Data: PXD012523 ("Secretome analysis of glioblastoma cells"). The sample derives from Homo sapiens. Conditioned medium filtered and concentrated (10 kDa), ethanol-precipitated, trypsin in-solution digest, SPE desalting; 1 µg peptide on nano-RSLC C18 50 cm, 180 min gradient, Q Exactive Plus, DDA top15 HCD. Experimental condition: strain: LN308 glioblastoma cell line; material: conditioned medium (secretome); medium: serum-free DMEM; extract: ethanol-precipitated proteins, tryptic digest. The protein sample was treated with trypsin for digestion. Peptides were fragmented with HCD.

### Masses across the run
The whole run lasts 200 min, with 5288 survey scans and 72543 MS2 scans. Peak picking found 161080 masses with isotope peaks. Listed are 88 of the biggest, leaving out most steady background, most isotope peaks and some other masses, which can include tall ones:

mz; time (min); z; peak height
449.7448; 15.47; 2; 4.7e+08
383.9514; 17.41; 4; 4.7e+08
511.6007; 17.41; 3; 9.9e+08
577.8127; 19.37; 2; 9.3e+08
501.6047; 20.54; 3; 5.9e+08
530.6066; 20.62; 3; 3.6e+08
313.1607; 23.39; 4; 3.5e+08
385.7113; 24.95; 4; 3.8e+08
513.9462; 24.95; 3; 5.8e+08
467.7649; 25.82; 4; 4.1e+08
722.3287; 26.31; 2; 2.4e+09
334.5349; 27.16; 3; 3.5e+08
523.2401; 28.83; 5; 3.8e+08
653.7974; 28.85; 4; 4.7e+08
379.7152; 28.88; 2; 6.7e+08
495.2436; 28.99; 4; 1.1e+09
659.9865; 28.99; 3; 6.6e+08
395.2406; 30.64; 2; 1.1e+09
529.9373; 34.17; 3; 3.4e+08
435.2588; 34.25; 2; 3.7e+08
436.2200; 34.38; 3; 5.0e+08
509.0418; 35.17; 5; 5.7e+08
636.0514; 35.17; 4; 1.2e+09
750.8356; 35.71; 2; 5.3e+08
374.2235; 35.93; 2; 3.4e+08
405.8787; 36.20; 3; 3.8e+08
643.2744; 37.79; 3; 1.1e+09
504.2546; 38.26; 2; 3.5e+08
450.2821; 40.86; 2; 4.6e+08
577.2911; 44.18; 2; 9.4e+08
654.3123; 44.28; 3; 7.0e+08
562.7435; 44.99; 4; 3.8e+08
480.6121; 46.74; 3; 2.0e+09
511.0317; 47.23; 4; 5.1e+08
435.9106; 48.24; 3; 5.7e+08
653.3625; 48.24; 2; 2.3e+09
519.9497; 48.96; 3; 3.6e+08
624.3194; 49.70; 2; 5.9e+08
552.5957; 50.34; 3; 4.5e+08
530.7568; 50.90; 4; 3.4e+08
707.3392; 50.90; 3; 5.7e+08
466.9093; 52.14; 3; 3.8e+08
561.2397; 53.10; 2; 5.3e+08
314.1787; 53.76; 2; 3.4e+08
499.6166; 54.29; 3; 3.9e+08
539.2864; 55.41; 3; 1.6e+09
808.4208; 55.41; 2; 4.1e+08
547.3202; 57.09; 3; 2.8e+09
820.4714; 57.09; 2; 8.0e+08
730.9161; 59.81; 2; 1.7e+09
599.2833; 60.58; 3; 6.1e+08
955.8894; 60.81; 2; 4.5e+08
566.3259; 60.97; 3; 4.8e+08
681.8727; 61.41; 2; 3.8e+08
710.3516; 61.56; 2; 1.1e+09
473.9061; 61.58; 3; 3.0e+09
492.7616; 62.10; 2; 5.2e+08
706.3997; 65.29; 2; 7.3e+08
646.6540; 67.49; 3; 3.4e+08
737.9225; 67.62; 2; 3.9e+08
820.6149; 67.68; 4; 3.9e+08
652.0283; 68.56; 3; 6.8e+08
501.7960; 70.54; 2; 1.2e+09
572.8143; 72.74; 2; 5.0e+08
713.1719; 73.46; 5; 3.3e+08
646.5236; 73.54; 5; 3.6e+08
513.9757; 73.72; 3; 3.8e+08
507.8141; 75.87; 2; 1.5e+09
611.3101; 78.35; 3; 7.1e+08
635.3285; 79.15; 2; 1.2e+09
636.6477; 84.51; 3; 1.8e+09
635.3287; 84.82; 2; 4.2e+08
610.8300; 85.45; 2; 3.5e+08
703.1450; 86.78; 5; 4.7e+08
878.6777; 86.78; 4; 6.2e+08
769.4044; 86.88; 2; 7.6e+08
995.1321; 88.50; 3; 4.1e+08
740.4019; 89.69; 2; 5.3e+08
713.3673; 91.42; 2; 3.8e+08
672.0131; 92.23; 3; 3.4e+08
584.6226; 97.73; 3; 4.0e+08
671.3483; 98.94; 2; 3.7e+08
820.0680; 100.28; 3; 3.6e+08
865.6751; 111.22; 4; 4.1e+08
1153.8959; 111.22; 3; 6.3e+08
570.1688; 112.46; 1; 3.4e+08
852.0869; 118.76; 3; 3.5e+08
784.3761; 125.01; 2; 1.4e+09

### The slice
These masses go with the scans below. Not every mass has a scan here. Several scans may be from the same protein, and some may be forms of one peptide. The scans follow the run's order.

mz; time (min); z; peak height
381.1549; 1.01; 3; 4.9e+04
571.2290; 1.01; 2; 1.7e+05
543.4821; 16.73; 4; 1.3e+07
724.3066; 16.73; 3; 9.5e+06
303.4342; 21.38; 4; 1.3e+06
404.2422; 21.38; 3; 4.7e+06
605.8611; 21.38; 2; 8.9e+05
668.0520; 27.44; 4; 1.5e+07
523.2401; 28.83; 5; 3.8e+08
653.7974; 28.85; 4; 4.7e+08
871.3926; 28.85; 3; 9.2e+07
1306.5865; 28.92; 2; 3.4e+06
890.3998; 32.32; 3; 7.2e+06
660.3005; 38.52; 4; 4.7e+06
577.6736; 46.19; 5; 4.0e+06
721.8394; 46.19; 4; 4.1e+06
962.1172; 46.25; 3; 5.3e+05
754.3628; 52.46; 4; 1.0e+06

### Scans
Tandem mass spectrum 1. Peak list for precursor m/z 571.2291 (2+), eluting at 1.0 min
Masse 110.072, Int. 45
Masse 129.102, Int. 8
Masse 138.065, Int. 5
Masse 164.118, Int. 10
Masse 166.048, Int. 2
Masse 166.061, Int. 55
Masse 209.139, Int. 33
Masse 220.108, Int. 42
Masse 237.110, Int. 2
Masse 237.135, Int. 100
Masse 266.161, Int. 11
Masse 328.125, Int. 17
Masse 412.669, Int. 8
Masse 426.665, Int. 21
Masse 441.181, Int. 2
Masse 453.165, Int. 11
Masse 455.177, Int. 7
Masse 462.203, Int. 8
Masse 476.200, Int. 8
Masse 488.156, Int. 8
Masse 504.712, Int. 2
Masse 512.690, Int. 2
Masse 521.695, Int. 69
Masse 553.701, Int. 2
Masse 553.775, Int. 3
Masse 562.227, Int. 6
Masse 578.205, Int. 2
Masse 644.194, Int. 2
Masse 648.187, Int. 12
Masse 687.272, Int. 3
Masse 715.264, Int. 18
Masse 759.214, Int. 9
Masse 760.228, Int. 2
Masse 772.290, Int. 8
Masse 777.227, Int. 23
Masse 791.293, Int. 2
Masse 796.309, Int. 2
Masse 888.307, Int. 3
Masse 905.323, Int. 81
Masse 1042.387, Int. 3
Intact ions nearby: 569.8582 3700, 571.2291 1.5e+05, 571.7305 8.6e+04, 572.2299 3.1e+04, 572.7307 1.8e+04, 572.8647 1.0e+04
Ions assigned:
mz,ion
328.125,y3 +HGD
488.156,y4 +C(cam)
648.187,y5 +C(cam)
777.227,y6 +E
905.323,y7 +K
453.165,y7^2
1042.387,y8 +H
521.695,y8^2
237.135,b2 +VH
476.200,b7^2
504.712,b8^2 +G
759.214,y6-18
512.690,y8-18^2
209.139,a2
562.227,p-18^2
266.161,int HK
578.205,int KEC(cam)C(cam)
110.072,immonium H
Putative peptide: VHKEC(cam)C(cam)HGD
Reliability: confident, 99%
Source protein: Albumin (ALB, P02769, Bos taurus), a common contaminant

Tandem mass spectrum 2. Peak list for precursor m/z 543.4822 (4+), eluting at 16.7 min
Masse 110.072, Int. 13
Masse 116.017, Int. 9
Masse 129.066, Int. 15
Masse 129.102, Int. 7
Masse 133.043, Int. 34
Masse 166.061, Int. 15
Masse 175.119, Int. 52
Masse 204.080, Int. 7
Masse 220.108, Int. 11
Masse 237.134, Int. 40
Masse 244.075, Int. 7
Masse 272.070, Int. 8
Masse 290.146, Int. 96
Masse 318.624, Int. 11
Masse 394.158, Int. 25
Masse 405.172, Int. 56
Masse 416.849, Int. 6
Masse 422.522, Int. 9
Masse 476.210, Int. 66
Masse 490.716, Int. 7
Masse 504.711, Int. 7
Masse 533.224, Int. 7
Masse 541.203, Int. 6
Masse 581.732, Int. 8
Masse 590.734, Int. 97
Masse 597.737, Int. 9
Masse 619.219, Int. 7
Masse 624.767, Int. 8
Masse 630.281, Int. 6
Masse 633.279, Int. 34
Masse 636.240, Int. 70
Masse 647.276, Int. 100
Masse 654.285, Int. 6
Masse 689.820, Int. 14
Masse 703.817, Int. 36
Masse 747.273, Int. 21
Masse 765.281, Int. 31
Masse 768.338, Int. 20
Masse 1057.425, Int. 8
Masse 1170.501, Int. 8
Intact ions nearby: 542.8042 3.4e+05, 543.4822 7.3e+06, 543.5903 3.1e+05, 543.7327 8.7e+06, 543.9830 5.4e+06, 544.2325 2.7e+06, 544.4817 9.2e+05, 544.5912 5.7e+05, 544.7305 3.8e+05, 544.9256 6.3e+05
Ions assigned:
mz,ion
175.119,y1 +R
290.146,y2 +D
405.172,y3 +D
476.210,y4 +A
636.240,y5 +C(cam)
318.624,y5^2
765.281,y6 +E
237.134,b2 +VH
504.711,b7^2
533.224,b8^2 +G
590.734,b9^2 +D
394.158,b9^3
647.276,b10^2 +L
703.817,b11^2 +L
768.338,b12^2 +E
619.219,y5-17
747.273,y6-18
581.732,b9-18^2
110.072,immonium H
133.043,immonium C(cam)
Putative peptide: VHKEC(cam)C(cam)H(cam)GDLLEC(cam)ADDR
Reliability: tentative, 50%
Not ruled out: VHK(cam)EC(cam)C(cam)HGDLLEC(cam)ADDR, doubtful, 15%; VHKE(cam)C(cam)C(cam)HGDLLEC(cam)ADDR, doubtful, 5%; other, doubtful, 30%
Source protein: Albumin (ALB, P02769, Bos taurus), a common contaminant, if the peptide is right

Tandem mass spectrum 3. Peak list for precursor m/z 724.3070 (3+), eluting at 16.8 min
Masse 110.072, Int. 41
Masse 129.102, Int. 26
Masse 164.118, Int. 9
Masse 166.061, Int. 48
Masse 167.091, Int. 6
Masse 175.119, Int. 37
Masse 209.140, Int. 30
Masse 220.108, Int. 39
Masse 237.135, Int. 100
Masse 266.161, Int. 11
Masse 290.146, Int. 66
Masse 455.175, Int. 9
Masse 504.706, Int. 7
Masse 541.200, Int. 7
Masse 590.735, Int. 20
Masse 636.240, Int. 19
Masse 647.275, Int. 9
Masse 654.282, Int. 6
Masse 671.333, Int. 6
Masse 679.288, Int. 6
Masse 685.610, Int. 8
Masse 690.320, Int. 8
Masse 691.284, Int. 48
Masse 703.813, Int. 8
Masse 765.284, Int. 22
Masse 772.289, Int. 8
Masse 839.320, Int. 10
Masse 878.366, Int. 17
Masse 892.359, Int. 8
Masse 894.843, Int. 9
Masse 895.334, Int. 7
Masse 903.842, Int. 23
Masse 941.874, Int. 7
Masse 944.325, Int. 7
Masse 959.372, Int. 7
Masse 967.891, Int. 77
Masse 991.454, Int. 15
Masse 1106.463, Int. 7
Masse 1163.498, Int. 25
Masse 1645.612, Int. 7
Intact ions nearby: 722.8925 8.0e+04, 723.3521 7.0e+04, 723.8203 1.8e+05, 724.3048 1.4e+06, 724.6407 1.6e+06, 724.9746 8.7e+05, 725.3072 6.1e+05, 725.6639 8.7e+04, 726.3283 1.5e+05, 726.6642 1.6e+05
Ions assigned:
mz,ion
175.119,y1 +R
290.146,y2 +D
636.240,y5 +C(cam)AD
765.284,y6 +E
878.366,y7 +L
991.454,y8 +L
1106.463,y9 +D
1163.498,y10 +G
679.288,y11^2 +H(cam)
839.320,y13^2 +C(cam)C(cam)
903.842,y14^2 +E
967.891,y15^2 +K
691.284,y16^3 +H
237.135,b2 +VH
504.706,b7^2
590.735,b9^2 +GD
647.275,b10^2 +L
703.813,b11^2 +L
894.843,y14-18^2
895.334,y14-17^2
959.372,y15-17^2
209.140,a2
266.161,int HK
110.072,immonium H
Putative peptide: VHKEC(cam)C(cam)H(cam)GDLLEC(cam)ADDR
Reliability: leaning, 75%
Not ruled out: other, doubtful, 25%
Source protein: Albumin (ALB, P02769, Bos taurus), a common contaminant, if the peptide is right

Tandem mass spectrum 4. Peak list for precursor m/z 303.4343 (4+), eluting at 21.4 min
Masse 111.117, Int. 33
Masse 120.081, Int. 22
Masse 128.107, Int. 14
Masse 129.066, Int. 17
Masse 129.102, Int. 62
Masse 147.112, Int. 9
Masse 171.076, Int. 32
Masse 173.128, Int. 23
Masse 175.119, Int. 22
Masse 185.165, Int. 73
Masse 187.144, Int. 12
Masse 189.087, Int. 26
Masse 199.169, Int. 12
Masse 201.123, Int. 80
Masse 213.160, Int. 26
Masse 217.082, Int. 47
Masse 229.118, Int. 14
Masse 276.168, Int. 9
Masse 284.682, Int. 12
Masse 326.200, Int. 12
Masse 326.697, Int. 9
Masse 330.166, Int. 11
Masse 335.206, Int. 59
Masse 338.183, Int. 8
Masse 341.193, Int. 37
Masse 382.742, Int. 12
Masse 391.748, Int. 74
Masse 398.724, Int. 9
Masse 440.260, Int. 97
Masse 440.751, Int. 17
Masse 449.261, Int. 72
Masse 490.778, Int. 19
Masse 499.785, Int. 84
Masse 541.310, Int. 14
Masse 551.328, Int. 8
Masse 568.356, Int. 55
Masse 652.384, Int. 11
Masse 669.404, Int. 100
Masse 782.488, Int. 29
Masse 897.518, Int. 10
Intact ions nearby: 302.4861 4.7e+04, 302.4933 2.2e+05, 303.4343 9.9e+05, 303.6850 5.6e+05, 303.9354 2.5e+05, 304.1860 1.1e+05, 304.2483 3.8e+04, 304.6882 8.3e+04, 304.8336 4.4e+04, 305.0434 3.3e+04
Ions assigned:
mz,ion
147.112,y1 +K
341.193,y2 +H(cam)
440.260,y3 +V
568.356,y4 +K
284.682,y4^2
669.404,y5 +T
335.206,y5^2
782.488,y6 +L
391.748,y6^2
897.518,y7 +D
449.261,y7^2
499.785,y8^2 +T
213.160,b2 +LV
129.102,y1-18
551.328,y4-17
276.168,y4-17^2
652.384,y5-17
326.200,y5-18^2
382.742,y6-18^2
440.751,y7-17^2
490.778,y8-18^2
185.165,a2
173.128,int VT-28
189.087,int TD-28
201.123,int VT
217.082,int TD
229.118,int DL
330.166,int TDL
Putative peptide: LVTDLTKVH(cam)K
Reliability: fairly confident, 90%
Source protein: Albumin (ALB, P02769, Bos taurus), a common contaminant

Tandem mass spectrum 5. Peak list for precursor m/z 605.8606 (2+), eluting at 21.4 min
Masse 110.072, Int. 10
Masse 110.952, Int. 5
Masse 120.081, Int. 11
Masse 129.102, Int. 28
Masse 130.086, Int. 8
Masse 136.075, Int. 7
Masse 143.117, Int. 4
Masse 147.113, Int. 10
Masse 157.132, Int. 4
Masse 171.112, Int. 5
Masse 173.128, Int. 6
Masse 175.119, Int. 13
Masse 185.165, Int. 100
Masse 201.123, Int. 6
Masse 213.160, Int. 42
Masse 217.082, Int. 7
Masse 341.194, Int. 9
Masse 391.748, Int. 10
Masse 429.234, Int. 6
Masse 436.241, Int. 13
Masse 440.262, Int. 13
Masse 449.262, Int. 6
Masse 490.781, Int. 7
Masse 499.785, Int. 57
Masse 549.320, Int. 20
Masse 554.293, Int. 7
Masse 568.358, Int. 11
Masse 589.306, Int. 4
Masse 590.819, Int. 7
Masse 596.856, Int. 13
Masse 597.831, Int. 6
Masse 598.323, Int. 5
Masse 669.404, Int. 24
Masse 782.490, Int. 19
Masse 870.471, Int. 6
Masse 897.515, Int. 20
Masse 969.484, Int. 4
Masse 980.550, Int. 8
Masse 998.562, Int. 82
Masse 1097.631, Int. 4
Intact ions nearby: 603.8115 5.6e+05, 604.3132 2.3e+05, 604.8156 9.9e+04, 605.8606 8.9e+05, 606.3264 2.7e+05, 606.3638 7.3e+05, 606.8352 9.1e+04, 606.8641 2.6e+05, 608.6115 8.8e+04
The same neutral mass as scan 4, at another charge and at about the same time. Shared peaks include that scan's y3, y4, y5, y6, y6^2, y7, y7^2 and y8^2.
Ions assigned:
mz,ion
147.113,y1 +K
341.194,y2 +H(cam)
440.262,y3 +V
568.358,y4 +K
669.404,y5 +T
782.490,y6 +L
391.748,y6^2
897.515,y7 +D
449.262,y7^2
998.562,y8 +T
499.785,y8^2
1097.631,y9 +V
549.320,y9^2
213.160,b2 +LV
429.234,b4 +TD
129.102,y1-18
130.086,y1-17
980.550,y8-18
490.781,y8-18^2
185.165,a2
596.856,p-18^2
173.128,int VT-28
201.123,int VT
217.082,int TD
110.072,immonium H
Putative peptide: LVTDLTKVH(cam)K
Reliability: fairly confident, 90%
Source protein: Albumin (ALB, P02769, Bos taurus), a common contaminant

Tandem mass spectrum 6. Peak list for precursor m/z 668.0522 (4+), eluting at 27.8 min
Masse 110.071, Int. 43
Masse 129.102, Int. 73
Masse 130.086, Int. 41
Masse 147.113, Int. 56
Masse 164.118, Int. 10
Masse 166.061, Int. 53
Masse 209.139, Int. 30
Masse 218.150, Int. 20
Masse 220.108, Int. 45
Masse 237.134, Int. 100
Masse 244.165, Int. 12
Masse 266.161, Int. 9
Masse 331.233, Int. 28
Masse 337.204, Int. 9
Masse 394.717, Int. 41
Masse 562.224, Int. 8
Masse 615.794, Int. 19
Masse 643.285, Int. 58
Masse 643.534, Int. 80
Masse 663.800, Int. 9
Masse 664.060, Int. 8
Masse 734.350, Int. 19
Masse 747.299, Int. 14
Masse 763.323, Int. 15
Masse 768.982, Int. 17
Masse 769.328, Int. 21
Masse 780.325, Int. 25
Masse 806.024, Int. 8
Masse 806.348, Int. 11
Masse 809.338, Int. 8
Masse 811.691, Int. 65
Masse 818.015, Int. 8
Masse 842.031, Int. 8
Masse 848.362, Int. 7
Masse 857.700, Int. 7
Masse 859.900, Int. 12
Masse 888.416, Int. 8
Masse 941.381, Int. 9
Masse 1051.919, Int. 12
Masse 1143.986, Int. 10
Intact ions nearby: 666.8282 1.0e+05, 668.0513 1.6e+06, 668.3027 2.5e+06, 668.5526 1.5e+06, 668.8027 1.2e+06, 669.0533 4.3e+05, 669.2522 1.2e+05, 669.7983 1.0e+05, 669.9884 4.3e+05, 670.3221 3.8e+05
Ions assigned:
mz,ion
147.113,y1 +K
218.150,y2 +A
331.233,y3 +L
337.204,y6^2 +RAD
394.717,y7^2 +D
859.900,y15^2
811.691,y20^3
643.285,y21^4 +H
237.134,b2 +VH
562.224,b9^2
848.362,b13^2
941.381,b15^2 +AD
780.325,b19^3
818.015,b20^3 +L
129.102,y1-18
130.086,y1-17
1143.986,y19-18^2
209.139,a2
663.800,p-17^4
266.161,int HK
110.071,immonium H
643.534,y21^4 M+1
Putative peptide: VHKEC(cam)C(cam)HGDLLE(cam)C(cam)ADDRADLAK
Reliability: doubtful, 20%
Not ruled out: VHKEC(cam)C(cam)HGDLLEC(cam)AD(cam)DRADLAK, doubtful, 10%; VHKEC(cam)C(cam)H(cam)GDLLEC(cam)ADDRADLAK, doubtful, 5%; other, leaning, 65%
Source protein: Albumin (ALB, P02769, Bos taurus), a common contaminant, if the peptide is right

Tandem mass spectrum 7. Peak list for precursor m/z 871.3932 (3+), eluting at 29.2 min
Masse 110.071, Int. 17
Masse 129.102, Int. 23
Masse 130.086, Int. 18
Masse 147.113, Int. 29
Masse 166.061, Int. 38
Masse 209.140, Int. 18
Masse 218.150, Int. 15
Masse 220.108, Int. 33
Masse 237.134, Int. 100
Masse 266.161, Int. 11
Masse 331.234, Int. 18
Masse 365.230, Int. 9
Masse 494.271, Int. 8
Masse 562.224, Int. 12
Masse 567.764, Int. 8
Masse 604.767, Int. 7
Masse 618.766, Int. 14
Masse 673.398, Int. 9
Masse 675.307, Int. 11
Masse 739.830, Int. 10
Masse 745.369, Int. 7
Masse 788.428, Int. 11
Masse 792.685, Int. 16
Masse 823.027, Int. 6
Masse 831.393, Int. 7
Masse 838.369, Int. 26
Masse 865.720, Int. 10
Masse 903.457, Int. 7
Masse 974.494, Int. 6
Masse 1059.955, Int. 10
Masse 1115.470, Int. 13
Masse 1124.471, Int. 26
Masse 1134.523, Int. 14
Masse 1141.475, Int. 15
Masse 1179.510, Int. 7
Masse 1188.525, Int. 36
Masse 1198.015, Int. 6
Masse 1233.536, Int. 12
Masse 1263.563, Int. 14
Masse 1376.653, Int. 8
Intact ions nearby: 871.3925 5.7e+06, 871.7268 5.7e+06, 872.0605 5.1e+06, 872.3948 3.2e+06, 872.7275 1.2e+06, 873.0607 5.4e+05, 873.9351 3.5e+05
Ions assigned:
mz,ion
147.113,y1 +K
218.150,y2 +A
331.234,y3 +L
673.398,y6 +RAD
788.428,y7 +D
903.457,y8 +D
974.494,y9 +A
1134.523,y10 +C(cam)
567.764,y10^2
1263.563,y11 +E
1376.653,y12 +L
745.369,y13^2 +L
831.393,y15^2 +GD
1059.955,y18^2 +C(cam)C(cam)H
1124.471,y19^2 +E
1188.525,y20^2 +K
792.685,y20^3
838.369,y21^3 +H
237.134,b2 +VH
365.230,b3 +K
494.271,b4 +E
562.224,b9^2
618.766,b10^2 +L
675.307,b11^2 +L
739.830,b12^2 +E
1141.475,b19^2
1198.015,b20^2 +L
1233.536,b21^2 +A
129.102,y1-18
130.086,y1-17
1115.470,y19-18^2
1179.510,y20-18^2
209.140,a2
865.720,p-17^3
266.161,int HK
110.071,immonium H
Putative peptide: VHKEC(cam)C(cam)HGDLLEC(cam)ADDRADLAK
Reliability: confident, 99%
Source protein: Albumin (ALB, P02769, Bos taurus), a common contaminant

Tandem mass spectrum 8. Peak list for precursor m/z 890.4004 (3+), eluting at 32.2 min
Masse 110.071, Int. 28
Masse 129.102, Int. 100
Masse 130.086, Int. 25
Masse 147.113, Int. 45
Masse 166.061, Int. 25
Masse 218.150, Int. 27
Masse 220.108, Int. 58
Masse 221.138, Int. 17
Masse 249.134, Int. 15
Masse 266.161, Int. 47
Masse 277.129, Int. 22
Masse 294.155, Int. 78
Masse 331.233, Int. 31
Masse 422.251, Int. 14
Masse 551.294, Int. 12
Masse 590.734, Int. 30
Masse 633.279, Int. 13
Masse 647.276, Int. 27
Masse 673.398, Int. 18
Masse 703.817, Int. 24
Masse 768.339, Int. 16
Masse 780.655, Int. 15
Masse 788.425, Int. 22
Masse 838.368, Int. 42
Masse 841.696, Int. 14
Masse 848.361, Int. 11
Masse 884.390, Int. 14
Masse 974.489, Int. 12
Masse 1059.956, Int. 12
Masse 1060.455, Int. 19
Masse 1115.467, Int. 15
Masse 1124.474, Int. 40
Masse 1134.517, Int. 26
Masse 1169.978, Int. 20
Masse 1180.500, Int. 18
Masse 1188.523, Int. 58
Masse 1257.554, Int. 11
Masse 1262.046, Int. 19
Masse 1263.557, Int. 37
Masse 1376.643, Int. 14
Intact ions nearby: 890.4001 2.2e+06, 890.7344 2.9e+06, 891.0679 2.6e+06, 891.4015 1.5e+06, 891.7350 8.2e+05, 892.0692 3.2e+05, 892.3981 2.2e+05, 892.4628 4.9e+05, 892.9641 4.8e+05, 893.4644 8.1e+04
Compared with scan 7, this peptide measures about 57.02 Da heavier. Shared peaks include scan 7's y7, y9, y10, y11, y12, y18^2, y19^2 and y20^2. Moved by the same mass, divided by the ion's charge: that scan's b2 to 294.155, b3 to 422.251, b4 to 551.294, b9^2 to 590.734, b10^2 to 647.276.
Ions assigned:
mz,ion
147.113,y1 +K
218.150,y2 +A
331.233,y3 +L
673.398,y6 +RAD
788.425,y7 +D
974.489,y9 +AD
1134.517,y10 +C(cam)
1263.557,y11 +E
1376.643,y12 +L
1059.956,y18^2
1124.474,y19^2 +E
1188.523,y20^2 +K
294.155,b2 +VH(cam)
422.251,b3 +K
551.294,b4 +E
590.734,b9^2
647.276,b10^2 +L
703.817,b11^2 +L
768.339,b12^2 +E
848.361,b13^2 +C(cam)
1169.978,b19^2
1262.046,b21^2 +LA
129.102,y1-18
130.086,y1-17
1115.467,y19-18^2
266.161,a2
884.390,p-18^3
110.071,immonium H
1060.455,y18^2 M+1
Putative peptide: VH(cam)KEC(cam)C(cam)HGDLLEC(cam)ADDRADLAK
Reliability: tentative, 60%
Not ruled out: (cam)-VHKEC(cam)C(cam)HGDLLEC(cam)ADDRADLAK, doubtful, 10%; other, doubtful, 30%
Source protein: Albumin (ALB, P02769, Bos taurus), a common contaminant, if the peptide is right

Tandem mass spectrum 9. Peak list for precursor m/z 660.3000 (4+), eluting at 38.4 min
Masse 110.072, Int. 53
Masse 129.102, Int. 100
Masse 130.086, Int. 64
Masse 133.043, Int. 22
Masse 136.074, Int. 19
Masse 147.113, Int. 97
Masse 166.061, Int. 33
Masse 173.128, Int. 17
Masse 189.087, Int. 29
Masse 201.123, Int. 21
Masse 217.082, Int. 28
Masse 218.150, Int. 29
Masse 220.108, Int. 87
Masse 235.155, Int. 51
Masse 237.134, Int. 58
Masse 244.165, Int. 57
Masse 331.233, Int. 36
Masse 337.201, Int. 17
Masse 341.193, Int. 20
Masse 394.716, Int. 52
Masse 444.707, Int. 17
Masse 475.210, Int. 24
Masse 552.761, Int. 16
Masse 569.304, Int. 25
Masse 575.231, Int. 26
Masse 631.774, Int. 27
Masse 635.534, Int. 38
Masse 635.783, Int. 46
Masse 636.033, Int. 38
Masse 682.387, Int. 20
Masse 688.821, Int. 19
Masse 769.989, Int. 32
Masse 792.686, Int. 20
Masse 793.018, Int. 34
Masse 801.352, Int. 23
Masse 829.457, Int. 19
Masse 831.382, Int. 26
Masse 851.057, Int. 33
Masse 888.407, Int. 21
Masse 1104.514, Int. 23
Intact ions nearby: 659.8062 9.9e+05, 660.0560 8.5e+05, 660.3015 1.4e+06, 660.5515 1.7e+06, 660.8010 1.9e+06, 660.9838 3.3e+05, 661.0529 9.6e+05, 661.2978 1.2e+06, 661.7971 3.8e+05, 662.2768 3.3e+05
Ions assigned: no ion series assigned
Putative peptide: unassigned

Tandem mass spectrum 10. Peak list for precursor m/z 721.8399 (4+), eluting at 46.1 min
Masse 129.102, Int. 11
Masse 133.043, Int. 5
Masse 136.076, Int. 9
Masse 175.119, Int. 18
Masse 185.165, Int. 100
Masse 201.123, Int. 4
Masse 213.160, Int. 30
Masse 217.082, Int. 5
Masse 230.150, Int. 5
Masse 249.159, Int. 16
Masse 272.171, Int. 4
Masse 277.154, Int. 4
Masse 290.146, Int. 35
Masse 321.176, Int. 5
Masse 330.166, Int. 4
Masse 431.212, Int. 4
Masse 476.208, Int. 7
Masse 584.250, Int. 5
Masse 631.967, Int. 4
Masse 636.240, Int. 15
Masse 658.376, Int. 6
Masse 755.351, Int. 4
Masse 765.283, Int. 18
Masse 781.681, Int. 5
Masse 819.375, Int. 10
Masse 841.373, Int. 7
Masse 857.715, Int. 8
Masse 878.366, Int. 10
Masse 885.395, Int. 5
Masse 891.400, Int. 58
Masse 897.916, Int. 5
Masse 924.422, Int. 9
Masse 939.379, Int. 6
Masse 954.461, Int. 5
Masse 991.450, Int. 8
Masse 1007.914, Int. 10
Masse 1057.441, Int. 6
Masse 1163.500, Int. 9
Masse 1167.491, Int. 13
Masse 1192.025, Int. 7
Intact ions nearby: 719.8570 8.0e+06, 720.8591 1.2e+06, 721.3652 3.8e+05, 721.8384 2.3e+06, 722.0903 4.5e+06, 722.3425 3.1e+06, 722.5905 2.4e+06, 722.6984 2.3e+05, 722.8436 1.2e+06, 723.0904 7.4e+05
Ions assigned:
mz,ion
175.119,y1 +R
290.146,y2 +D
476.208,y4 +AD
636.240,y5 +C(cam)
765.283,y6 +E
878.366,y7 +L
991.450,y8 +L
1163.500,y10 +GD
939.379,y15^2
1007.914,y16^2 +H
1057.441,y17^2 +V
781.681,y19^3 +TK
819.375,y20^3 +L
857.715,y21^3 +D
891.400,y22^3 +T
924.422,y23^3 +V
213.160,b2 +LV
631.967,b16^3
185.165,a2
201.123,int VT
217.082,int TD
230.150,int TK
330.166,int TDL
431.212,int TDLT
133.043,immonium C(cam)
Putative peptide: LVTDLTKVHKEC(cam)C(cam)HGDLLEC(cam)ADDR
Reliability: confident, 99%
Source protein: Albumin (ALB, P02769, Bos taurus), a common contaminant

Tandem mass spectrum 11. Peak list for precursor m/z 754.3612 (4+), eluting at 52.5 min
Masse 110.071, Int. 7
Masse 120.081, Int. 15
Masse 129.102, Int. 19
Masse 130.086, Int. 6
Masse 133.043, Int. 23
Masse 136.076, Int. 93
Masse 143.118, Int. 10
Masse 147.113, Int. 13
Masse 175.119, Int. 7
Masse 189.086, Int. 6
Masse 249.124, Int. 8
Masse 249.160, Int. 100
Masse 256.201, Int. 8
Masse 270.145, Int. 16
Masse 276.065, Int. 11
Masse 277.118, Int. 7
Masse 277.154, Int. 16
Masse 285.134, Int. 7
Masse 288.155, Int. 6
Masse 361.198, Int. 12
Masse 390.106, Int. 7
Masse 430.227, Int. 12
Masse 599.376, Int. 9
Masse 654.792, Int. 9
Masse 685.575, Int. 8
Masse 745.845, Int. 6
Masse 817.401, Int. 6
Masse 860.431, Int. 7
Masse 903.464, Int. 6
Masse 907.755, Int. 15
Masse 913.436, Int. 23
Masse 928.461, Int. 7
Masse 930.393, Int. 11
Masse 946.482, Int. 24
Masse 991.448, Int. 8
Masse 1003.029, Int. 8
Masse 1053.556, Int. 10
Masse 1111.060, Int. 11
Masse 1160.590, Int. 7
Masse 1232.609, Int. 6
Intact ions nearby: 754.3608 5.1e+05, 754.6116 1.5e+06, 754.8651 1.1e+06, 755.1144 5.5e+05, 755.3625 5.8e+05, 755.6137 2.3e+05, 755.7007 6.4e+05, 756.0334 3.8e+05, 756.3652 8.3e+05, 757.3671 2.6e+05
Ions assigned:
mz,ion
147.113,y1 +K
599.376,y5
946.482,y15^2
1003.029,y16^2 +I
1053.556,y17^2 +T
1111.060,y18^2 +D
913.436,y22^3
277.154,b2 +YI
129.102,y1-18
130.086,y1-17
249.160,a2
270.145,int ISS-18
276.065,int C(cam)D
288.155,int ISS
390.106,int C(cam)DN
133.043,immonium C(cam)
136.076,immonium Y
Putative peptide: YIC(cam)DNQDTISSKLKEC(cam)C(cam)DK(cam)PLLEK
Reliability: doubtful, 10%
Not ruled out: YIC(cam)DNQDTISSK(cam)LKEC(cam)C(cam)DKPLLEK, doubtful, 10%; YIC(cam)DNQDTISSKLK(cam)EC(cam)C(cam)DKPLLEK, doubtful, 10%; other, leaning, 70%
Source protein: Albumin (ALB, P02769, Bos taurus), a common contaminant, if the peptide is right

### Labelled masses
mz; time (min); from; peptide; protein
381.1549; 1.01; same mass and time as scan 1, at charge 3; VHKEC(cam)C(cam)HGD; ALB of Bos taurus, a contaminant
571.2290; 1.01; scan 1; VHKEC(cam)C(cam)HGD; ALB of Bos taurus, a contaminant
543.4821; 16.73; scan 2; VHKEC(cam)C(cam)H(cam)GDLLEC(cam)ADDR (uncertain); ALB of Bos taurus, a contaminant, if the peptide is right
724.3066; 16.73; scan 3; VHKEC(cam)C(cam)H(cam)GDLLEC(cam)ADDR (uncertain); ALB of Bos taurus, a contaminant, if the peptide is right
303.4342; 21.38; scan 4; LVTDLTKVH(cam)K; ALB of Bos taurus, a contaminant
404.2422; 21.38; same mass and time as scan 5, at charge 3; LVTDLTKVH(cam)K; ALB of Bos taurus, a contaminant
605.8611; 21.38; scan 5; LVTDLTKVH(cam)K; ALB of Bos taurus, a contaminant
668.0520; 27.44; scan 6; VHKEC(cam)C(cam)HGDLLE(cam)C(cam)ADDRADLAK (only a guess); ALB of Bos taurus, a contaminant, if the peptide is right
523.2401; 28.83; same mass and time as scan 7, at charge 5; VHKEC(cam)C(cam)HGDLLEC(cam)ADDRADLAK; ALB of Bos taurus, a contaminant
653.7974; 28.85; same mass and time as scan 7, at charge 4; VHKEC(cam)C(cam)HGDLLEC(cam)ADDRADLAK; ALB of Bos taurus, a contaminant
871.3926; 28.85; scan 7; VHKEC(cam)C(cam)HGDLLEC(cam)ADDRADLAK; ALB of Bos taurus, a contaminant
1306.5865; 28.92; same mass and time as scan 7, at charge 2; VHKEC(cam)C(cam)HGDLLEC(cam)ADDRADLAK; ALB of Bos taurus, a contaminant
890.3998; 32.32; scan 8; VH(cam)KEC(cam)C(cam)HGDLLEC(cam)ADDRADLAK (uncertain); ALB of Bos taurus, a contaminant, if the peptide is right
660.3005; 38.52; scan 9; no label; -
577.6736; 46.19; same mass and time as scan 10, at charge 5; LVTDLTKVHKEC(cam)C(cam)HGDLLEC(cam)ADDR; ALB of Bos taurus, a contaminant
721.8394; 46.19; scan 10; LVTDLTKVHKEC(cam)C(cam)HGDLLEC(cam)ADDR; ALB of Bos taurus, a contaminant
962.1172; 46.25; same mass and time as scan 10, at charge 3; LVTDLTKVHKEC(cam)C(cam)HGDLLEC(cam)ADDR; ALB of Bos taurus, a contaminant
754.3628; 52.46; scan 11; YIC(cam)DNQDTISSKLKEC(cam)C(cam)DK(cam)PLLEK (only a guess); ALB of Bos taurus, a contaminant, if the peptide is right

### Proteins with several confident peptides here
- Scans 1, 4, 5, 7 and 10: 4 peptides of Albumin (ALB, P02769, Bos taurus), a common contaminant. These scans cover residues 257-285 of its 607 residues. Scans 2, 3, 6, 8 and 11 may belong here too.